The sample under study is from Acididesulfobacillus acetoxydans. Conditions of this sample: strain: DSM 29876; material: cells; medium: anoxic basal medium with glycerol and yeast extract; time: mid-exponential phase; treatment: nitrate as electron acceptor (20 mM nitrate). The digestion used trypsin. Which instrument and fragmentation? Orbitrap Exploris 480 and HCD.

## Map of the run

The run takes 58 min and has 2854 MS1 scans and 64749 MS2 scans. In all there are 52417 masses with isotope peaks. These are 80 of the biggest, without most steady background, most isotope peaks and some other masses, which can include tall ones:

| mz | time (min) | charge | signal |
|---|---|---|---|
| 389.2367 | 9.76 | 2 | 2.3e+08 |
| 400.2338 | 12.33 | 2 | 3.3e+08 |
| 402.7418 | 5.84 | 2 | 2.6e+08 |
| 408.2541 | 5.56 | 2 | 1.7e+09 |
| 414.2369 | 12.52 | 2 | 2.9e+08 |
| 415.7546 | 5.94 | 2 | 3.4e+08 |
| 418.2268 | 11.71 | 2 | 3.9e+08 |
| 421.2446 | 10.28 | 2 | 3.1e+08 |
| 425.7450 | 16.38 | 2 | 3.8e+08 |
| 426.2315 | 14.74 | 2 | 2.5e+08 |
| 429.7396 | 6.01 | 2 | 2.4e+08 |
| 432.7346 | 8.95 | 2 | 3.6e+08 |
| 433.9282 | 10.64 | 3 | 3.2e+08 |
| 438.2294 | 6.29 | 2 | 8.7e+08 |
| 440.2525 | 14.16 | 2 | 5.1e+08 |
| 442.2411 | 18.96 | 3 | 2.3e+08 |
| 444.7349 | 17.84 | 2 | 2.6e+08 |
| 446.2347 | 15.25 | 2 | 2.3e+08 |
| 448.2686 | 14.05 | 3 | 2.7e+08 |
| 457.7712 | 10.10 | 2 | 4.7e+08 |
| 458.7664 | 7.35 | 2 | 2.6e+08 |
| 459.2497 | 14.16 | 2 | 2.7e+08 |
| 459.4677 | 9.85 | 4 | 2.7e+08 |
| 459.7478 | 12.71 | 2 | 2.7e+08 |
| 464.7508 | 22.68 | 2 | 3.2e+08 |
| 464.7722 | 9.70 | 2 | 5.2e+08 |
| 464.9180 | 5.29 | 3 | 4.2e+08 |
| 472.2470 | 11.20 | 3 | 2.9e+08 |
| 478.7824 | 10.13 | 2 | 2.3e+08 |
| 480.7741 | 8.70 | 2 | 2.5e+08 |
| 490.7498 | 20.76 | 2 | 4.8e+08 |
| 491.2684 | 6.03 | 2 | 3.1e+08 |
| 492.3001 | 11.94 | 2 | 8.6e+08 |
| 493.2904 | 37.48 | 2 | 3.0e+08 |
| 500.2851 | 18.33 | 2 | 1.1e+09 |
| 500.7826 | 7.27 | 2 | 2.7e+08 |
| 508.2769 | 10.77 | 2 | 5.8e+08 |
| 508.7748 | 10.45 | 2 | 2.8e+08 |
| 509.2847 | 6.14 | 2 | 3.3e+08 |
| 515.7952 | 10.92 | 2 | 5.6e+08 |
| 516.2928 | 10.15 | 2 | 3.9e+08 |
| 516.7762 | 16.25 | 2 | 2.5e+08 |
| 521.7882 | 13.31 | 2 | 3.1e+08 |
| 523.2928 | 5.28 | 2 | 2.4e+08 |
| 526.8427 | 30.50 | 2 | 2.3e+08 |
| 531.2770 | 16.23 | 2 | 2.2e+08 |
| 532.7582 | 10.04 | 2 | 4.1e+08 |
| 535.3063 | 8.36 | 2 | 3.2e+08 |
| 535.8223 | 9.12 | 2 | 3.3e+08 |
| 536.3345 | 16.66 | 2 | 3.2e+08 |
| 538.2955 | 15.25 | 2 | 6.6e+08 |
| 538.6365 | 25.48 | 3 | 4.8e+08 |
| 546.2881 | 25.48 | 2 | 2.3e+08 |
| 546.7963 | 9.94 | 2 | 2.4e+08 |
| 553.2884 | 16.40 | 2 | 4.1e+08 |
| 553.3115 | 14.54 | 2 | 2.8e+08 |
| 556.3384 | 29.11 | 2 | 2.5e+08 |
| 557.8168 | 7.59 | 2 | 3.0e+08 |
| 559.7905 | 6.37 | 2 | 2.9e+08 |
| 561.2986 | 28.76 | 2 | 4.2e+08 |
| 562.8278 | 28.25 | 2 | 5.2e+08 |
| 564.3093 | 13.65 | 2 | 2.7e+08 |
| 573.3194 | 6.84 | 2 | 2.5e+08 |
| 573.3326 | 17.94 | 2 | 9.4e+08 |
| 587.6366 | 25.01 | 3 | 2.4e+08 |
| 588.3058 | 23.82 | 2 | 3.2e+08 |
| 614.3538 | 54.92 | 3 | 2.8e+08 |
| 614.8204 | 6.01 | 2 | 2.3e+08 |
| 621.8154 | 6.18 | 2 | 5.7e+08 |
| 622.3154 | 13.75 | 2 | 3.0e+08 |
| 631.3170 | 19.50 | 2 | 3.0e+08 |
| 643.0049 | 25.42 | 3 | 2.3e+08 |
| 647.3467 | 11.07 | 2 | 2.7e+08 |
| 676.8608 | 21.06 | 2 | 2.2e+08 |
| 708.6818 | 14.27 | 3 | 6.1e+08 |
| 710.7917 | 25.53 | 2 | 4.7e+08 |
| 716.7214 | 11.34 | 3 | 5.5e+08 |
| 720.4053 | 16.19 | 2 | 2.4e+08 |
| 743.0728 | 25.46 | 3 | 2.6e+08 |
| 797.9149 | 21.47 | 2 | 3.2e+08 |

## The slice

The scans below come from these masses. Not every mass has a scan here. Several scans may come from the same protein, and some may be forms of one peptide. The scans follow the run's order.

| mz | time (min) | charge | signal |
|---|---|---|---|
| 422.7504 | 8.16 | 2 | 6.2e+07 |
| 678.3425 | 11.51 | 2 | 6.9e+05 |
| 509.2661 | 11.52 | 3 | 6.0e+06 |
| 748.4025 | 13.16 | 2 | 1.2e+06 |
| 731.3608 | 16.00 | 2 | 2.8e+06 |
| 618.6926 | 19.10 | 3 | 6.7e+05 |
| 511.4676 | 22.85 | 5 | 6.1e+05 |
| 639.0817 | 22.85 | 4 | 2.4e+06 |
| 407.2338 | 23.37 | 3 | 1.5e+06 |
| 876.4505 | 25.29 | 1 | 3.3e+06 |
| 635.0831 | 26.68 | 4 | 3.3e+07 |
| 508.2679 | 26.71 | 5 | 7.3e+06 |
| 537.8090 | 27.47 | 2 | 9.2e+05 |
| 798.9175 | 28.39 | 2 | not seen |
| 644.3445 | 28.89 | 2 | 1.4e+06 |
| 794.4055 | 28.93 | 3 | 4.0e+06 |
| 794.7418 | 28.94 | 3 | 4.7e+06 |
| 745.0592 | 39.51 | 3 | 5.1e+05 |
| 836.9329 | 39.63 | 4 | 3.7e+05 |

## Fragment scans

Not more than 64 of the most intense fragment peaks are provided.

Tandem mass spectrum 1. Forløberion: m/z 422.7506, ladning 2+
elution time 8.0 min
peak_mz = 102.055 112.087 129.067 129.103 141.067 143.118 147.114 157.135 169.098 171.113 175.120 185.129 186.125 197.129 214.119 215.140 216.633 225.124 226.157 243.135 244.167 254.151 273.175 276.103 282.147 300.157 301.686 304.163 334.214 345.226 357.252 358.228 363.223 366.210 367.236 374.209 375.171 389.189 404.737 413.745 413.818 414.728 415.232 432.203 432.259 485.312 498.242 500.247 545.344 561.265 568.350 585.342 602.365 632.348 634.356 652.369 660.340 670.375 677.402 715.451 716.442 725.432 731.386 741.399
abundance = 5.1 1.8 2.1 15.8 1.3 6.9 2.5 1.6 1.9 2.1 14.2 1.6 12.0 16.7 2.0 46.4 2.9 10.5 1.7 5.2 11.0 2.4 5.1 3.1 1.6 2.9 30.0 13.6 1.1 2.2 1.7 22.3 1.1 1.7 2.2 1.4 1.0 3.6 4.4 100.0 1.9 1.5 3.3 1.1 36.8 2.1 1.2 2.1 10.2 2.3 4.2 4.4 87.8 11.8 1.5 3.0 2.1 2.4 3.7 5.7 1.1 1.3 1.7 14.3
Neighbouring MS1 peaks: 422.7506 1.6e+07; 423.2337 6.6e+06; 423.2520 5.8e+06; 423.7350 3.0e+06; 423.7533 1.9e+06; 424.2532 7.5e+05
Candidates, best first: {"ELGLKER": "99%"}
Protein: Protein tex (DEACI_0626, A0A8S0WX42)
Peaks accounted for: 175.120 y1 | 304.163 y2 | 432.259 y3 | 545.344 y4 | 273.175 y4^2 | 602.365 y5 | 301.686 y5^2 | 715.451 y6 | 358.228 y6^2 | 243.135 b2 | 300.157 b3 | 670.375 b6 | 415.232 y3-17 | 585.342 y5-17 | 225.124 b2-18 | 282.147 b3-18 | 652.369 b6-18 | 102.055 a1 | 215.140 a2 | 413.745 precursor-18^2 | 143.118 internal LG-28 | 171.113 internal LG | 112.087 immonium R-17

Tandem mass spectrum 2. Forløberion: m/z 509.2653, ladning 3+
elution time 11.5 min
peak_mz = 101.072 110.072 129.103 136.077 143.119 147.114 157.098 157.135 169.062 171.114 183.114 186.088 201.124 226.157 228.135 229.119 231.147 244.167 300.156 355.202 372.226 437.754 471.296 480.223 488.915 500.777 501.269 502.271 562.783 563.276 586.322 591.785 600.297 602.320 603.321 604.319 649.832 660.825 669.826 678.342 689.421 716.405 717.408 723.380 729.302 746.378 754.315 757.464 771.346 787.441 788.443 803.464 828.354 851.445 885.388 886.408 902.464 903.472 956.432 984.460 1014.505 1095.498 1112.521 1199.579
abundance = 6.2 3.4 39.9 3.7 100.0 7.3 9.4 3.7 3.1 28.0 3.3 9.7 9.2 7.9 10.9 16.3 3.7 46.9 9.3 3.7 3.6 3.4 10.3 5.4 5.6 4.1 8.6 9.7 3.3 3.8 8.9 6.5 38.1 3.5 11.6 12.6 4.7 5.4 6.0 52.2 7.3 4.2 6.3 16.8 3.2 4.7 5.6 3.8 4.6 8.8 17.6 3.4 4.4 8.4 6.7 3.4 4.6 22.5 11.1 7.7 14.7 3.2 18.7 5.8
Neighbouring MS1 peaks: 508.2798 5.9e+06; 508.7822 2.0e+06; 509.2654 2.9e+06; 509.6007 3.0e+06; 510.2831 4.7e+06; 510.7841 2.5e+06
Candidates, best first: {"AVGVGQYQHDVQPK": "99%"}
Protein: Protein tex (DEACI_0626, A0A8S0WX42)
Peaks accounted for: 147.114 y1 | 244.167 y2 | 372.226 y3 | 471.296 y4 | 586.322 y5 | 723.380 y6 | 851.445 y7 | 1014.505 y8 | 1199.579 y10 | 600.297 y10^2 | 649.832 y11^2 | 678.342 y12^2 | 171.114 b2 | 228.135 b3 | 129.103 y1-18 | 226.157 y2-18 | 355.202 y3-17 | 562.783 y9-18^2 | 563.276 y9-17^2 | 591.785 y10-17^2 | 669.826 y12-17^2 | 143.119 a2 | 157.098 internal VG | 186.088 internal GQ | 480.223 internal QHDV | 101.072 immonium Q | 110.072 immonium H | 136.077 immonium Y

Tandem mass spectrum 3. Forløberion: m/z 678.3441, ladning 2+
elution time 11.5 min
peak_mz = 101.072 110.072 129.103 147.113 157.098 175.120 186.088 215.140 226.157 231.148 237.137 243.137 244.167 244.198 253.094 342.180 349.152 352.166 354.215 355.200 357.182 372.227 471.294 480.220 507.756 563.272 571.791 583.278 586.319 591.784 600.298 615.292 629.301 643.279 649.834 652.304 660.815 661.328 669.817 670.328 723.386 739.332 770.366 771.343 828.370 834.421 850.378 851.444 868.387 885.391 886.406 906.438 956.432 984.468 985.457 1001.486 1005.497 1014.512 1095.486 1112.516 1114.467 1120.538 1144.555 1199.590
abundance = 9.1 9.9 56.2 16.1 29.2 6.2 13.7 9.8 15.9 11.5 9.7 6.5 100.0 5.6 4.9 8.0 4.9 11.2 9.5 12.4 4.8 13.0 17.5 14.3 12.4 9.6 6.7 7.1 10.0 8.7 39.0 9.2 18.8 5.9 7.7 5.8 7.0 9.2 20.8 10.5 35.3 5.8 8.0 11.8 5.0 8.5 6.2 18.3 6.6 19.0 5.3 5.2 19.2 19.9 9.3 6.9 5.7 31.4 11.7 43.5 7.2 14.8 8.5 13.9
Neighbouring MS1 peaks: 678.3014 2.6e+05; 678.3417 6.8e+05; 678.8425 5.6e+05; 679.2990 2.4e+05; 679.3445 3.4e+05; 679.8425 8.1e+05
Relative to scan 2, this peptide measures about 170.10 Da lighter. The two peak together, so the shorter may have broken off the longer in the ion source. Recurring here: scan 2's y4, y5, y6, y7, y8, y10, y10^2 and y11^2.
Candidates, best first: {"GVGQYQHDVQPK": "99%"}
Protein: Protein tex (DEACI_0626, A0A8S0WX42)
Peaks accounted for: 147.113 y1 | 244.167 y2 | 372.227 y3 | 471.294 y4 | 586.319 y5 | 723.386 y6 | 851.444 y7 | 1014.512 y8 | 507.756 y8^2 | 571.791 y9^2 | 1199.590 y10 | 600.298 y10^2 | 649.834 y11^2 | 157.098 b2 | 342.180 b4 | 770.366 b7 | 885.391 b8 | 984.468 b9 | 1112.516 b10 | 226.157 y2-18 | 354.215 y3-18 | 355.200 y3-17 | 834.421 y7-17 | 563.272 y9-17^2 | 591.784 y10-17^2 | 615.292 b6-18 | 1095.486 b10-17 | 129.103 a2 | 186.088 internal GQ | 253.094 internal HD | 349.152 internal GQY | 352.166 internal HDV | 101.072 immonium Q | 110.072 immonium H

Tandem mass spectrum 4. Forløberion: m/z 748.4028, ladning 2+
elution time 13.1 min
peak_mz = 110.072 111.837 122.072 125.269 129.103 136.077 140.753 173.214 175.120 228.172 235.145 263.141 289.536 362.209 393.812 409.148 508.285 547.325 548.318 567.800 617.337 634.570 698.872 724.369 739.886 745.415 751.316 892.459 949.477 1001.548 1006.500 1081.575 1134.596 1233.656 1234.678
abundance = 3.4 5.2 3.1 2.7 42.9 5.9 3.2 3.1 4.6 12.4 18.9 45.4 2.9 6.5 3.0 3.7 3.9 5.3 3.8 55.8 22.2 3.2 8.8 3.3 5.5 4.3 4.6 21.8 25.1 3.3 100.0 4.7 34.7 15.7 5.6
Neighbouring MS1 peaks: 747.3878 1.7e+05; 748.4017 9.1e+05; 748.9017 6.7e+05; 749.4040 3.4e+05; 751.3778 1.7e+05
Candidates, best first: {"VYVKGGPASEYVAR": "99%"}
Protein: Protein tex (DEACI_0626, A0A8S0WX42)
Peaks accounted for: 175.120 y1 | 508.285 y4 | 724.369 y6 | 892.459 y8 | 949.477 y9 | 1006.500 y10 | 1134.596 y11 | 567.800 y11^2 | 1233.656 y12 | 617.337 y12^2 | 698.872 y13^2 | 263.141 b2 | 362.209 b3 | 547.325 b5 | 235.145 a2 | 739.886 precursor-17^2 | 228.172 internal VK | 136.077 immonium Y

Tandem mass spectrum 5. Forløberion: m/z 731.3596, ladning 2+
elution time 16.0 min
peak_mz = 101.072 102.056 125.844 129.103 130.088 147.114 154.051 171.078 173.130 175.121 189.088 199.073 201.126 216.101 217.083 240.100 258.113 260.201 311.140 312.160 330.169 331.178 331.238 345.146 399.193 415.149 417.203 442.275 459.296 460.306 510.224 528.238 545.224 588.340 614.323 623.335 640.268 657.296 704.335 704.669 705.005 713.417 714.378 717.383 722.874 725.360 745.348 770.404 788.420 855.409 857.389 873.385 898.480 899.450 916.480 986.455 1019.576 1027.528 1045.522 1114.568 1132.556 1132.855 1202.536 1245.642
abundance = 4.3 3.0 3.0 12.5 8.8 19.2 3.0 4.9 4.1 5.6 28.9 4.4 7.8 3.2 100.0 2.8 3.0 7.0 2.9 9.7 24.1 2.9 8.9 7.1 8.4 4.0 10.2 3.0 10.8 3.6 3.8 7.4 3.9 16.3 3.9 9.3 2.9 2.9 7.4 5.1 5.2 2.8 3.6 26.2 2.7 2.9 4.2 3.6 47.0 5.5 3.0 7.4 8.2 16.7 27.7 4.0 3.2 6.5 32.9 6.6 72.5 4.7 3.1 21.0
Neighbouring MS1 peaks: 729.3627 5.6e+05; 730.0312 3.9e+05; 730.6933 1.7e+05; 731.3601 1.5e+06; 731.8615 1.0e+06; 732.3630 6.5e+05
Candidates, best first: {"SELSEQAEEQAIK": "99%"}
Protein: Protein tex (DEACI_0626, A0A8S0WX42)
Peaks accounted for: 147.114 y1 | 260.201 y2 | 331.238 y3 | 459.296 y4 | 588.340 y5 | 717.383 y6 | 788.420 y7 | 916.480 y8 | 1045.522 y9 | 1132.556 y10 | 1245.642 y11 | 217.083 b2 | 330.169 b3 | 417.203 b4 | 745.348 b7 | 1202.536 b11 | 129.103 y1-18 | 130.088 y1-17 | 770.404 y7-18 | 899.450 y8-17 | 614.323 y11-18^2 | 199.073 b2-18 | 312.160 b3-18 | 399.193 b4-18 | 528.238 b5-18 | 189.088 a2 | 173.130 internal LS-28 | 201.126 internal LS | 240.100 internal EQ-18 | 258.113 internal EQ | 345.146 internal SEQ | 101.072 immonium Q | 102.056 immonium E

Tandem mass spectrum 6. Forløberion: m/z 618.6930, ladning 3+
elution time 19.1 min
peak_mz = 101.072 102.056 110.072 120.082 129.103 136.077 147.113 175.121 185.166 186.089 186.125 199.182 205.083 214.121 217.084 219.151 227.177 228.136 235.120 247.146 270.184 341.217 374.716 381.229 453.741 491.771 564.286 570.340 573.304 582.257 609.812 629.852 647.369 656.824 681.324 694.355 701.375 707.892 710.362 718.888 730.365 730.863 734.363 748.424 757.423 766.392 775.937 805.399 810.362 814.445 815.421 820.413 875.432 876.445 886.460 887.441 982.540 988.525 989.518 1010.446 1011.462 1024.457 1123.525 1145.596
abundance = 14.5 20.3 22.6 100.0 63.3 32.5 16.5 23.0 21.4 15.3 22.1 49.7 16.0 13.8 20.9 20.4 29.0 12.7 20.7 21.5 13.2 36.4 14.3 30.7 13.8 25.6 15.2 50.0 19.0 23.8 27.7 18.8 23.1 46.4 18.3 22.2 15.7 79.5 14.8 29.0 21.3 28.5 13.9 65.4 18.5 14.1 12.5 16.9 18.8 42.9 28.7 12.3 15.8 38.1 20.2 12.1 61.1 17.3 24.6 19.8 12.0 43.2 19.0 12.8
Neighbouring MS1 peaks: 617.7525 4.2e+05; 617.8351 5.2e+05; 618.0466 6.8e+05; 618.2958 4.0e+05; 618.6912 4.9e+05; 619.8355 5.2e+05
Candidates, best first: {"LLNVGVIYPHPPHNKR": "99%"}
Protein: Protein tex (DEACI_0626, A0A8S0WX42)
Peaks accounted for: 175.121 y1 | 748.424 y6 | 374.716 y6^2 | 982.540 y8 | 491.771 y8^2 | 1145.596 y9 | 573.304 y9^2 | 629.852 y10^2 | 707.892 y12^2 | 757.423 y13^2 | 814.445 y14^2 | 227.177 b2 | 341.217 b3 | 199.182 a2 | 270.184 internal GVI | 110.072 immonium H | 136.077 immonium Y

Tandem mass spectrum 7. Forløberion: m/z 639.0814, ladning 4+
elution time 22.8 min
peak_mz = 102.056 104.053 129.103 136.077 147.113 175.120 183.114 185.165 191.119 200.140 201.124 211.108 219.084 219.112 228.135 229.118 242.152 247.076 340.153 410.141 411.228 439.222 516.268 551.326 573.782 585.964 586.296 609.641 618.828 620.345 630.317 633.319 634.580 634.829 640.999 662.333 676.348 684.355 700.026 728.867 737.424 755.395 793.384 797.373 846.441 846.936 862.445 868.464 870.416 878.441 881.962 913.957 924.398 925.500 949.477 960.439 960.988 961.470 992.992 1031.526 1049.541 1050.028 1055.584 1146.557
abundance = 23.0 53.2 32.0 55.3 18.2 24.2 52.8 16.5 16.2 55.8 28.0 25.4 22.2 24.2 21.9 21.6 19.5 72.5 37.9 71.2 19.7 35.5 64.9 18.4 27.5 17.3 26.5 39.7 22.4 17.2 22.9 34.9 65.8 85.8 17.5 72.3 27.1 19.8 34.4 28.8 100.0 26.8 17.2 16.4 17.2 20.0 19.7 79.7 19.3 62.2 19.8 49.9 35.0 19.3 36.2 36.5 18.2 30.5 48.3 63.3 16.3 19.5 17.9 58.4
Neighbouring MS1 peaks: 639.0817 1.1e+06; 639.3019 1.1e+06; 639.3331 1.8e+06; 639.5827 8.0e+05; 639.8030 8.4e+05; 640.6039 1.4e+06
Candidates, best first: {"QVEVLSAAGLEHQHEGLASM[Oxidation]FKR": "99%"}
Protein: Dinitrogenase iron-molybdenum cofactor (DEACI_1028, A0A8S0Y279)
Peaks accounted for: 175.120 y1 | 684.355 y5 | 755.395 y6 | 925.500 y8 | 728.867 y12^2 | 793.384 y13^2 | 878.441 y15^2 | 585.964 y15^3 | 913.957 y16^2 | 609.641 y16^3 | 949.477 y17^2 | 633.319 y17^3 | 992.992 y18^2 | 662.333 y18^3 | 1049.541 y19^2 | 700.026 y19^3 | 228.135 b2 | 846.441 y15-64^2 | 881.962 y16-64^2 | 960.988 y18-64^2 | 211.108 b2-17 | 340.153 b3-17 | 439.222 b4-17 | 551.326 b5-18 | 200.140 a2 | 634.580 precursor-18^4 | 634.829 precursor-17^4 | 183.114 internal LS-18 | 201.124 internal LS | 229.118 internal VE | 242.152 internal AGL | 102.056 immonium E | 104.053 immonium M | 586.296 y15^3 iso1 | 846.936 y15-64^2 iso1

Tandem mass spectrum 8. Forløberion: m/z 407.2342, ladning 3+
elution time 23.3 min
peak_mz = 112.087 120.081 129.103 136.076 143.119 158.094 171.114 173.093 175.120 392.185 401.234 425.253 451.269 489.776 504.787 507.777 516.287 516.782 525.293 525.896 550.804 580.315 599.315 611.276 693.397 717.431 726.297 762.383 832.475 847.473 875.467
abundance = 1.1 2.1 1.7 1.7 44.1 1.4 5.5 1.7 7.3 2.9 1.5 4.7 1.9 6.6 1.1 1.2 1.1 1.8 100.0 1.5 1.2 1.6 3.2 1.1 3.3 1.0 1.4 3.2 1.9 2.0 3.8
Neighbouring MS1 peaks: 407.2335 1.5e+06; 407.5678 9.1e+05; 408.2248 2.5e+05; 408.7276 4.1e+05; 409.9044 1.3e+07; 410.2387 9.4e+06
Candidates, best first: {"GIAERLEYLR": "99%"}
Protein: Protein tex (DEACI_0626, A0A8S0WX42)
Peaks accounted for: 175.120 y1 | 451.269 y3 | 580.315 y4 | 693.397 y5 | 425.253 y6^2 | 489.776 y7^2 | 525.293 y8^2 | 171.114 b2 | 158.094 y1-17 | 832.475 y6-17 | 516.287 y8-18^2 | 516.782 y8-17^2 | 143.119 a2 | 401.234 precursor-18^3 | 112.087 immonium R-17 | 136.076 immonium Y

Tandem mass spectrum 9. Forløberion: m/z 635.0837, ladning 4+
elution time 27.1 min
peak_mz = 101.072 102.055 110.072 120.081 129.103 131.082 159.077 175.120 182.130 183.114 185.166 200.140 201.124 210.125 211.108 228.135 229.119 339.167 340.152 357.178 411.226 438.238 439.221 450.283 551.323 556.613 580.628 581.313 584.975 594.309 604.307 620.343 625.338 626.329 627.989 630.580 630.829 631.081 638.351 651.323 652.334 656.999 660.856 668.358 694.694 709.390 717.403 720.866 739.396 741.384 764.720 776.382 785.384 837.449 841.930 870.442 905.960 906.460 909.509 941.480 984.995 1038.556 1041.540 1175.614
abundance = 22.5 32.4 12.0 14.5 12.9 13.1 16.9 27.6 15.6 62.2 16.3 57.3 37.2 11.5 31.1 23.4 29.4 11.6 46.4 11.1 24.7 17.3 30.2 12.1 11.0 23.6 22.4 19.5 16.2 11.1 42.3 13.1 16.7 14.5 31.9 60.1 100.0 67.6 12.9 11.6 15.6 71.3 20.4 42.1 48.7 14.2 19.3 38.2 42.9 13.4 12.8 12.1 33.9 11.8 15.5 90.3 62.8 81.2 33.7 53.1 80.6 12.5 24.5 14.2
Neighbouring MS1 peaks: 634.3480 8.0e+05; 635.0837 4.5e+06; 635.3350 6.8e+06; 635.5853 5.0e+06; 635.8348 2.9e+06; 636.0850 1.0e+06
Against scan 7, the neutral mass is about 15.99 Da lighter. The peaks in common include scan 7's b2 and y1. Shifted by that mass, divided by the ion's charge: that scan's y5 to 668.358, y6 to 739.396, y8 to 909.509, y12^2 to 720.866, y13^2 to 785.384.
Candidates, best first: {"QVEVLSAAGLEHQHEGLASMFKR": "99%"}
Protein: Dinitrogenase iron-molybdenum cofactor (DEACI_1028, A0A8S0Y279)
Peaks accounted for: 175.120 y1 | 450.283 y3 | 668.358 y5 | 739.396 y6 | 909.509 y8 | 1038.556 y9 | 1175.614 y10 | 652.334 y11^2 | 720.866 y12^2 | 785.384 y13^2 | 841.930 y14^2 | 870.442 y15^2 | 580.628 y15^3 | 905.960 y16^2 | 604.307 y16^3 | 941.480 y17^2 | 627.989 y17^3 | 984.995 y18^2 | 656.999 y18^3 | 1041.540 y19^2 | 694.694 y19^3 | 228.135 b2 | 357.178 b3 | 776.382 y13-18^2 | 210.125 b2-18 | 211.108 b2-17 | 339.167 b3-18 | 340.152 b3-17 | 438.238 b4-18 | 439.221 b4-17 | 551.323 b5-18 | 638.351 b6-18 | 709.390 b7-18 | 837.449 b9-18 | 741.384 b14-18^2 | 101.072 a1 | 200.140 a2 | 630.580 precursor-18^4 | 630.829 precursor-17^4 | 131.082 internal SA-28 | 159.077 internal SA | 183.114 internal LS-18 | 201.124 internal LS | 229.119 internal VE | 102.055 immonium E | 110.072 immonium H | 120.081 immonium F | 631.081 precursor-17^4 iso1 | 906.460 y16^2 iso1

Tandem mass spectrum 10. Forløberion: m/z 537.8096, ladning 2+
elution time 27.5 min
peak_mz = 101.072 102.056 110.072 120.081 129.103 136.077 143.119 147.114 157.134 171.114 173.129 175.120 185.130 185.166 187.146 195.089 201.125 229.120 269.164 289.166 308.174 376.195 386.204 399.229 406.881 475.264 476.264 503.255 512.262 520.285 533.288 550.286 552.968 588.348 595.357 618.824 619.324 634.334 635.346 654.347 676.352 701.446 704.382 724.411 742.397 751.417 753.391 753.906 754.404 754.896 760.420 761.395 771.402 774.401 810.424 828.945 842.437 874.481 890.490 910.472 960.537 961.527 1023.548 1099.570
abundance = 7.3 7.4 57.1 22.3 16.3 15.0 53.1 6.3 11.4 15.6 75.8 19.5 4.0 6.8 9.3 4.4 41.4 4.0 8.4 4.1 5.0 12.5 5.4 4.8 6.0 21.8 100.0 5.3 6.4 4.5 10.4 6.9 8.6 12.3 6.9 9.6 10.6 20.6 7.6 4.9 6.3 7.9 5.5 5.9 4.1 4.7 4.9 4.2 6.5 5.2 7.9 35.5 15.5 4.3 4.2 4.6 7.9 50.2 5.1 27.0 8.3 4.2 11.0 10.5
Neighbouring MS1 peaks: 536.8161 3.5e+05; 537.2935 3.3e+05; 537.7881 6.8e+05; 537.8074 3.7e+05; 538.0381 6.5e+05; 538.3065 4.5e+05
Candidates, best first: {"TVLGLDPGFR": "90%"}
Protein: Protein tex (DEACI_0626, A0A8S0WX42)
Peaks accounted for: 175.120 y1 | 476.264 y4 | 704.382 y6 | 761.395 y7 | 874.481 y8 | 201.125 b2 | 173.129 a2 | 399.229 internal LGLD | 120.081 immonium F
Probably co-isolated: GLSSFHGLIHGSLAHTMLNR (4+, m/z 537.79): 171.114 b2 | 533.288 y4 | 634.334 y5 | 771.402 y6 | 842.437 y7 | 1099.570 y10

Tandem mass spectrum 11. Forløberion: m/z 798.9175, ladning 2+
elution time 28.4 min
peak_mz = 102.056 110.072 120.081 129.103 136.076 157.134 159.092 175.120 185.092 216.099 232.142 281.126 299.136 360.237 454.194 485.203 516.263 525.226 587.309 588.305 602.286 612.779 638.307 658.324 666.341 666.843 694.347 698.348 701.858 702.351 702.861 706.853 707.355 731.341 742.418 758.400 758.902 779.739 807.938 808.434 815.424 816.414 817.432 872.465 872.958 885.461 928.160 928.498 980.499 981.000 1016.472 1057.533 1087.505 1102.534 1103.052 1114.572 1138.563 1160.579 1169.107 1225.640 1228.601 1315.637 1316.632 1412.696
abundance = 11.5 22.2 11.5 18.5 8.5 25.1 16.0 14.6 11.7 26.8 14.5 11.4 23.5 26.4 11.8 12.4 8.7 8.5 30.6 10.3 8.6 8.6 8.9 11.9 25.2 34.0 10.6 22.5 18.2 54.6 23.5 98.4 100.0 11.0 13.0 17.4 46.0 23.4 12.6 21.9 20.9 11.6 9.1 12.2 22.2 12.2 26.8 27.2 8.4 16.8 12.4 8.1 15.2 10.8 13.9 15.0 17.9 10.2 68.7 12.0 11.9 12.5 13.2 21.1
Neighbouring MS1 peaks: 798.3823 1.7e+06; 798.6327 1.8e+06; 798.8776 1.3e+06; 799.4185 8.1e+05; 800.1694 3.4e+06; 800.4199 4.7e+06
Candidates, best first: {"AIPSNGELLDAHFGR": "99%"}
Protein: Dinitrogenase iron-molybdenum cofactor (DEACI_1028, A0A8S0Y279)
Peaks accounted for: 175.120 y1 | 232.142 y2 | 516.263 y4 | 587.309 y5 | 815.424 y7 | 928.498 y8 | 1057.533 y9 | 1114.572 y10 | 1228.601 y11 | 1315.637 y12 | 658.324 y12^2 | 1412.696 y13 | 706.853 y13^2 | 698.348 y13-17^2 | 702.861 b14-18^2 | 157.134 a2 | 281.126 internal PSN-18 | 299.136 internal PSN | 485.203 internal PSNGE | 102.056 immonium E | 110.072 immonium H | 120.081 immonium F | 707.355 y13^2 iso1 | 1316.632 y12 iso1

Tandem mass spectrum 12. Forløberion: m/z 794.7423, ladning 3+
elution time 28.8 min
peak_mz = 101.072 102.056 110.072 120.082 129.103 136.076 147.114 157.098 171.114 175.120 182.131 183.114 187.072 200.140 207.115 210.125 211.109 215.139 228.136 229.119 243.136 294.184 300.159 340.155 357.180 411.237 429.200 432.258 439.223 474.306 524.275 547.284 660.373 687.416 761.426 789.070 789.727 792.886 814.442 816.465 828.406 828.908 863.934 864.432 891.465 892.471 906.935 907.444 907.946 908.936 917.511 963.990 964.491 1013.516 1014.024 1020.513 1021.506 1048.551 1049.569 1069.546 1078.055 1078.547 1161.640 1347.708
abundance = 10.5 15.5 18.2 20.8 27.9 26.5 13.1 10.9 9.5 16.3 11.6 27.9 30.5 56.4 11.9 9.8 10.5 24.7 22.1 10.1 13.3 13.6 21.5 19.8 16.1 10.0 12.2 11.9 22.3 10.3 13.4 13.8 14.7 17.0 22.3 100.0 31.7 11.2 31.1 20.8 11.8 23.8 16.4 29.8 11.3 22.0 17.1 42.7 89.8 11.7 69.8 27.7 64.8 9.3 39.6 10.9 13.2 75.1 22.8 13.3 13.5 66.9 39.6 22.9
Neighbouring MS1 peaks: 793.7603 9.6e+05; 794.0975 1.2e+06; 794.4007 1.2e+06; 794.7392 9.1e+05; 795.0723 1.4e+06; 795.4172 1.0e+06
Against scan 9, the neutral mass is about 155.10 Da lighter. Recurring here: that scan's b2 and b3. Moved by the same mass, divided by the ion's charge: that scan's y15^2 to 792.886 (y14^2 here), y16^2 to 828.406 (y15^2 here), y18^2 to 907.444 (y17^2 here), y19^2 to 963.990 (y18^2 here).
Candidates, best first: {"QVEVLSAAGLEHQ[Deamidated]HEGLASMFK": "80%"}
Protein: Dinitrogenase iron-molybdenum cofactor (DEACI_1028, A0A8S0Y279), if the peptide is right
Peaks accounted for: 147.114 y1 | 294.184 y2 | 792.886 y14^2 | 828.406 y15^2 | 907.444 y17^2 | 963.990 y18^2 | 1013.516 y19^2 | 228.136 b2 | 357.180 b3 | 129.103 y1-18 | 864.432 y8-18 | 210.125 b2-18 | 211.109 b2-17 | 340.155 b3-17 | 439.223 b4-17 | 101.072 a1 | 200.140 a2 | 300.159 internal GLE | 102.056 immonium E | 110.072 immonium H | 120.082 immonium F | 907.946 y17^2 iso1

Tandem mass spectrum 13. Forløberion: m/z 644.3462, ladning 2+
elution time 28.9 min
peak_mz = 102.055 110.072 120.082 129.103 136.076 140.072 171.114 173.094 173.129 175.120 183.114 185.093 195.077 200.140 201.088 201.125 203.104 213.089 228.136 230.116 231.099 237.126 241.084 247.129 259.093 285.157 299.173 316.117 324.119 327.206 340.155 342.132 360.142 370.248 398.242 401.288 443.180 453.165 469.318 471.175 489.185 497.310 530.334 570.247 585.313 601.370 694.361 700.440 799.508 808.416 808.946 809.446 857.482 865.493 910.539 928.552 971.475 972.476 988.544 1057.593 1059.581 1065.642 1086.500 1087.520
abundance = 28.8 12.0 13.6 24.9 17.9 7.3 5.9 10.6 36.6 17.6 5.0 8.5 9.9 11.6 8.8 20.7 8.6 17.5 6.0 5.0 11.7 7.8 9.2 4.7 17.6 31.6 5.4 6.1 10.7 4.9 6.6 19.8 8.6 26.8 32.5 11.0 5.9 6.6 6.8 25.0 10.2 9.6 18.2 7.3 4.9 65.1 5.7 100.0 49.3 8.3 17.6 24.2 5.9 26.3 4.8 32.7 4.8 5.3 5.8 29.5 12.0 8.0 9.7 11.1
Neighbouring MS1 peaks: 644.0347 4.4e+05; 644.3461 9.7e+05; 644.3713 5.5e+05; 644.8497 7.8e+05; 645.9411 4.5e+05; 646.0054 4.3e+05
Candidates, best first: {"ETEEVVAELIR": "99%"}
Protein: Protein tex (DEACI_0626, A0A8S0WX42)
Peaks accounted for: 175.120 y1 | 401.288 y3 | 530.334 y4 | 601.370 y5 | 700.440 y6 | 799.508 y7 | 928.552 y8 | 1057.593 y9 | 231.099 b2 | 360.142 b3 | 489.185 b4 | 910.539 y8-18 | 213.089 b2-18 | 342.132 b3-18 | 471.175 b4-18 | 570.247 b5-18 | 102.055 a1 | 203.104 a2 | 171.114 internal VA | 241.084 internal EE-18 | 259.093 internal EE
Probably co-isolated: AEDYNSWVFR (2+, m/z 643.80): 201.088 b2 | 316.117 b3 | 808.416 y6 | 971.475 y7 | 1086.500 y8

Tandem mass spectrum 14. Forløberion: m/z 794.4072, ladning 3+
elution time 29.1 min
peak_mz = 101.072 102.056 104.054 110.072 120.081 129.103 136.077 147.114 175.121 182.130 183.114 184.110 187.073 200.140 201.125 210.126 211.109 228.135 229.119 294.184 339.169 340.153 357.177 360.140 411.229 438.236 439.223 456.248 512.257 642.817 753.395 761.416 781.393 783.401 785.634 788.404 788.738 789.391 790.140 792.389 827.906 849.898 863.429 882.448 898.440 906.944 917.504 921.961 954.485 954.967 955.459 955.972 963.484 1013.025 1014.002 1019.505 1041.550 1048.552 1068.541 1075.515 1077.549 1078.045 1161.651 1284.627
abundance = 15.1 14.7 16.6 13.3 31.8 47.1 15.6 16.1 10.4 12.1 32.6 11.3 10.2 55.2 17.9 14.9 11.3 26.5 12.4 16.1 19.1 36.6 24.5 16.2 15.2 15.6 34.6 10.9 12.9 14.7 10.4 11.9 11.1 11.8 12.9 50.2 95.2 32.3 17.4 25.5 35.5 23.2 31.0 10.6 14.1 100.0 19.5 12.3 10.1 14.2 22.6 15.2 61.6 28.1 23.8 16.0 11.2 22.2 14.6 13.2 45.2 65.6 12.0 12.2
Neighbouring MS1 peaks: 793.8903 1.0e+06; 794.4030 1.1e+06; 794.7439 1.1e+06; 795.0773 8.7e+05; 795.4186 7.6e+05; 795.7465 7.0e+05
Compared with scan 9, the neutral mass is about 156.11 Da lighter. Recurring here: that scan's b2 and b3. Shifted by that mass: that scan's y3 to 294.184 (y2 here), y5 to 512.257 (y4 here), y8 to 753.395 (y7 here), y9 to 882.448 (y8 here), y10 to 1019.505 (y9 here).
Candidates, best first: {"QVEVLSAAGLEHQHEGLASMFK": "99%"}
Protein: Dinitrogenase iron-molybdenum cofactor (DEACI_1028, A0A8S0Y279)
Peaks accounted for: 147.114 y1 | 294.184 y2 | 512.257 y4 | 753.395 y7 | 882.448 y8 | 1019.505 y9 | 1284.627 y11 | 642.817 y11^2 | 792.389 y14^2 | 827.906 y15^2 | 863.429 y16^2 | 906.944 y17^2 | 963.484 y18^2 | 1013.025 y19^2 | 1077.549 y20^2 | 228.135 b2 | 357.177 b3 | 456.248 b4 | 129.103 y1-18 | 898.440 y17-17^2 | 954.485 y18-18^2 | 954.967 y18-17^2 | 1068.541 y20-18^2 | 210.126 b2-18 | 211.109 b2-17 | 339.169 b3-18 | 340.153 b3-17 | 438.236 b4-18 | 439.223 b4-17 | 101.072 a1 | 200.140 a2 | 788.404 precursor-18^3 | 788.738 precursor-17^3 | 183.114 internal LS-18 | 187.073 internal EG | 201.125 internal LS | 229.119 internal VE | 102.056 immonium E | 104.054 immonium M | 110.072 immonium H | 120.081 immonium F | 1078.045 y20^2 iso1

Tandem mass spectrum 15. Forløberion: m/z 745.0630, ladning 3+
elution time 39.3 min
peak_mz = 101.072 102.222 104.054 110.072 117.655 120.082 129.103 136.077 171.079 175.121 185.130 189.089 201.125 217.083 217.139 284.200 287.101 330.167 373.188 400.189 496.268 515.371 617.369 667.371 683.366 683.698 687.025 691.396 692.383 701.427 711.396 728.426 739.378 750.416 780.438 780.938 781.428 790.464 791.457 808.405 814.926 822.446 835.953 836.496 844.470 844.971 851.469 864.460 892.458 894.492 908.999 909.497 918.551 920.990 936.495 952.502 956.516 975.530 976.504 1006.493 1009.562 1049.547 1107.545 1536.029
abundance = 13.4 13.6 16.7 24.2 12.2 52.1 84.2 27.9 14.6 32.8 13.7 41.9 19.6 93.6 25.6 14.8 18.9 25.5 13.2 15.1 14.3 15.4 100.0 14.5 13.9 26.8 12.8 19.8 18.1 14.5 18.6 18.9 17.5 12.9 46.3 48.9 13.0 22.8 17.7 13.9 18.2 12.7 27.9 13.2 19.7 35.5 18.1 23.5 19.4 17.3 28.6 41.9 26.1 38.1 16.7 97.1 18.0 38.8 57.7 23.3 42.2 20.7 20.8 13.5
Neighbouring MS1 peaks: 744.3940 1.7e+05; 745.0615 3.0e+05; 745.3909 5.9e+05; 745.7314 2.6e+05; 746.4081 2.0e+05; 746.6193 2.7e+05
Candidates, best first: {"SELSEQAEEQAIKVFAANLR": "90%"}
Protein: Protein tex (DEACI_0626, A0A8S0WX42)
Peaks accounted for: 175.121 y1 | 691.396 y6 | 790.464 y7 | 918.551 y8 | 780.438 y14^2 | 844.470 y15^2 | 908.999 y16^2 | 952.502 y17^2 | 217.083 b2 | 330.167 b3 | 835.953 y15-17^2 | 189.089 a2 | 739.378 precursor-17^3 | 101.072 immonium Q | 120.082 immonium F | 780.938 y14^2 iso1 | 844.971 y15^2 iso1 | 909.497 y16^2 iso1

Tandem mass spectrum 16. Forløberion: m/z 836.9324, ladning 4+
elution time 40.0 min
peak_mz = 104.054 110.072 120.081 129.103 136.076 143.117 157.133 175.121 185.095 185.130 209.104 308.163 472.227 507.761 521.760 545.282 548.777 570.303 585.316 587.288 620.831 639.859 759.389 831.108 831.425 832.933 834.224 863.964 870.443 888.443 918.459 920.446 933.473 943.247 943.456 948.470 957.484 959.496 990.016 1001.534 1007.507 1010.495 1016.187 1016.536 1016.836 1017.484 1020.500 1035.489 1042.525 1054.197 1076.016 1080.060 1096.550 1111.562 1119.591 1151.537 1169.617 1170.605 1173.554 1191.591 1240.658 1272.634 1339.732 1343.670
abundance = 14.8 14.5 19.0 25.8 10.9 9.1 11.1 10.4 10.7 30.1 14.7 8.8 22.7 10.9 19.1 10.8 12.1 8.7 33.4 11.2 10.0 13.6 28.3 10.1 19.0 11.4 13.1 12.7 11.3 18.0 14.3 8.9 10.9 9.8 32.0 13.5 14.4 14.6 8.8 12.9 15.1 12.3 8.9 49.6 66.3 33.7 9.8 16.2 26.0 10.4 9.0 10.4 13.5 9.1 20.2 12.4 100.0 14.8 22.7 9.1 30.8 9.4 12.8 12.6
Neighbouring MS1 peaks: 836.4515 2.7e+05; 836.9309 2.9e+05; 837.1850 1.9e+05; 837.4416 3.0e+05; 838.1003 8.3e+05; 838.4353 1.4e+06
Candidates, best first: {"IAIPSNGELLDAHFGRAQAFTVFEVDGNQAR via the M+1 peak": "50%"}
Protein: Dinitrogenase iron-molybdenum cofactor (DEACI_1028, A0A8S0Y279), if the peptide is right
Peaks accounted for: 175.121 y1 | 545.282 y5 | 759.389 y7 | 1035.489 y9 | 933.473 y17^2 | 185.130 b2 | 1017.484 y9-18 | 1272.634 y23-18^2 | 157.133 a2 | 110.072 immonium H | 120.081 immonium F

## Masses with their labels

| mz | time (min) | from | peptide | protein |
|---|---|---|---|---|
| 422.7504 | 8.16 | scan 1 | ELGLKER | Protein tex (A0A8S0WX42) |
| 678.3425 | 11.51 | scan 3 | GVGQYQHDVQPK | Protein tex (A0A8S0WX42) |
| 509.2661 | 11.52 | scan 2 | AVGVGQYQHDVQPK | Protein tex (A0A8S0WX42) |
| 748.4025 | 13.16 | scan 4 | VYVKGGPASEYVAR | Protein tex (A0A8S0WX42) |
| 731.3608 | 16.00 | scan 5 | SELSEQAEEQAIK | Protein tex (A0A8S0WX42) |
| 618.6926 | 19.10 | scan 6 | LLNVGVIYPHPPHNKR | Protein tex (A0A8S0WX42) |
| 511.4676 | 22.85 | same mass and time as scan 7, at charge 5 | QVEVLSAAGLEHQHEGLASM[Oxidation]FKR | Dinitrogenase iron-molybdenum cofactor (A0A8S0Y279) |
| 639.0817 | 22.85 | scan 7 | QVEVLSAAGLEHQHEGLASM[Oxidation]FKR | Dinitrogenase iron-molybdenum cofactor (A0A8S0Y279) |
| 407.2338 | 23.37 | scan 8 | GIAERLEYLR | Protein tex (A0A8S0WX42) |
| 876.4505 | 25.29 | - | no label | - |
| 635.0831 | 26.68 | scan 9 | QVEVLSAAGLEHQHEGLASMFKR | Dinitrogenase iron-molybdenum cofactor (A0A8S0Y279) |
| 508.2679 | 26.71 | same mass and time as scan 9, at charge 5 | QVEVLSAAGLEHQHEGLASMFKR | Dinitrogenase iron-molybdenum cofactor (A0A8S0Y279) |
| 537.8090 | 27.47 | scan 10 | TVLGLDPGFR | Protein tex (A0A8S0WX42) |
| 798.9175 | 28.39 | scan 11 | AIPSNGELLDAHFGR | Dinitrogenase iron-molybdenum cofactor (A0A8S0Y279) |
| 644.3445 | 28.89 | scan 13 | ETEEVVAELIR | Protein tex (A0A8S0WX42) |
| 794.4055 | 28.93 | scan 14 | QVEVLSAAGLEHQHEGLASMFK | Dinitrogenase iron-molybdenum cofactor (A0A8S0Y279) |
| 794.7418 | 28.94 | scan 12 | QVEVLSAAGLEHQ[Deamidated]HEGLASMFK (uncertain) | Dinitrogenase iron-molybdenum cofactor (A0A8S0Y279), if the peptide is right |
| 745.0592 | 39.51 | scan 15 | SELSEQAEEQAIKVFAANLR | Protein tex (A0A8S0WX42) |
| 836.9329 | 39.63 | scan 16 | IAIPSNGELLDAHFGRAQAFTVFEVDGNQAR via the M+1 peak (uncertain) | Dinitrogenase iron-molybdenum cofactor (A0A8S0Y279), if the peptide is right |

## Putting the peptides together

- Scans 1, 2, 3, 4, 5, 6, 8, 10, 13 and 15: 10 peptides of Protein tex (DEACI_0626, A0A8S0WX42). These scans cover residues 35-41, 77-86, 274-287, 307-326, 338-347, 361-376, 405-415 and 475-488 of its 738 residues.
- Scans 7, 9, 11 and 14: 3 peptides of Dinitrogenase iron-molybdenum cofactor (DEACI_1028, A0A8S0Y279). These scans cover residues 7-21 and 37-59 of its 118 residues. Scans 12 and 16 may belong here too.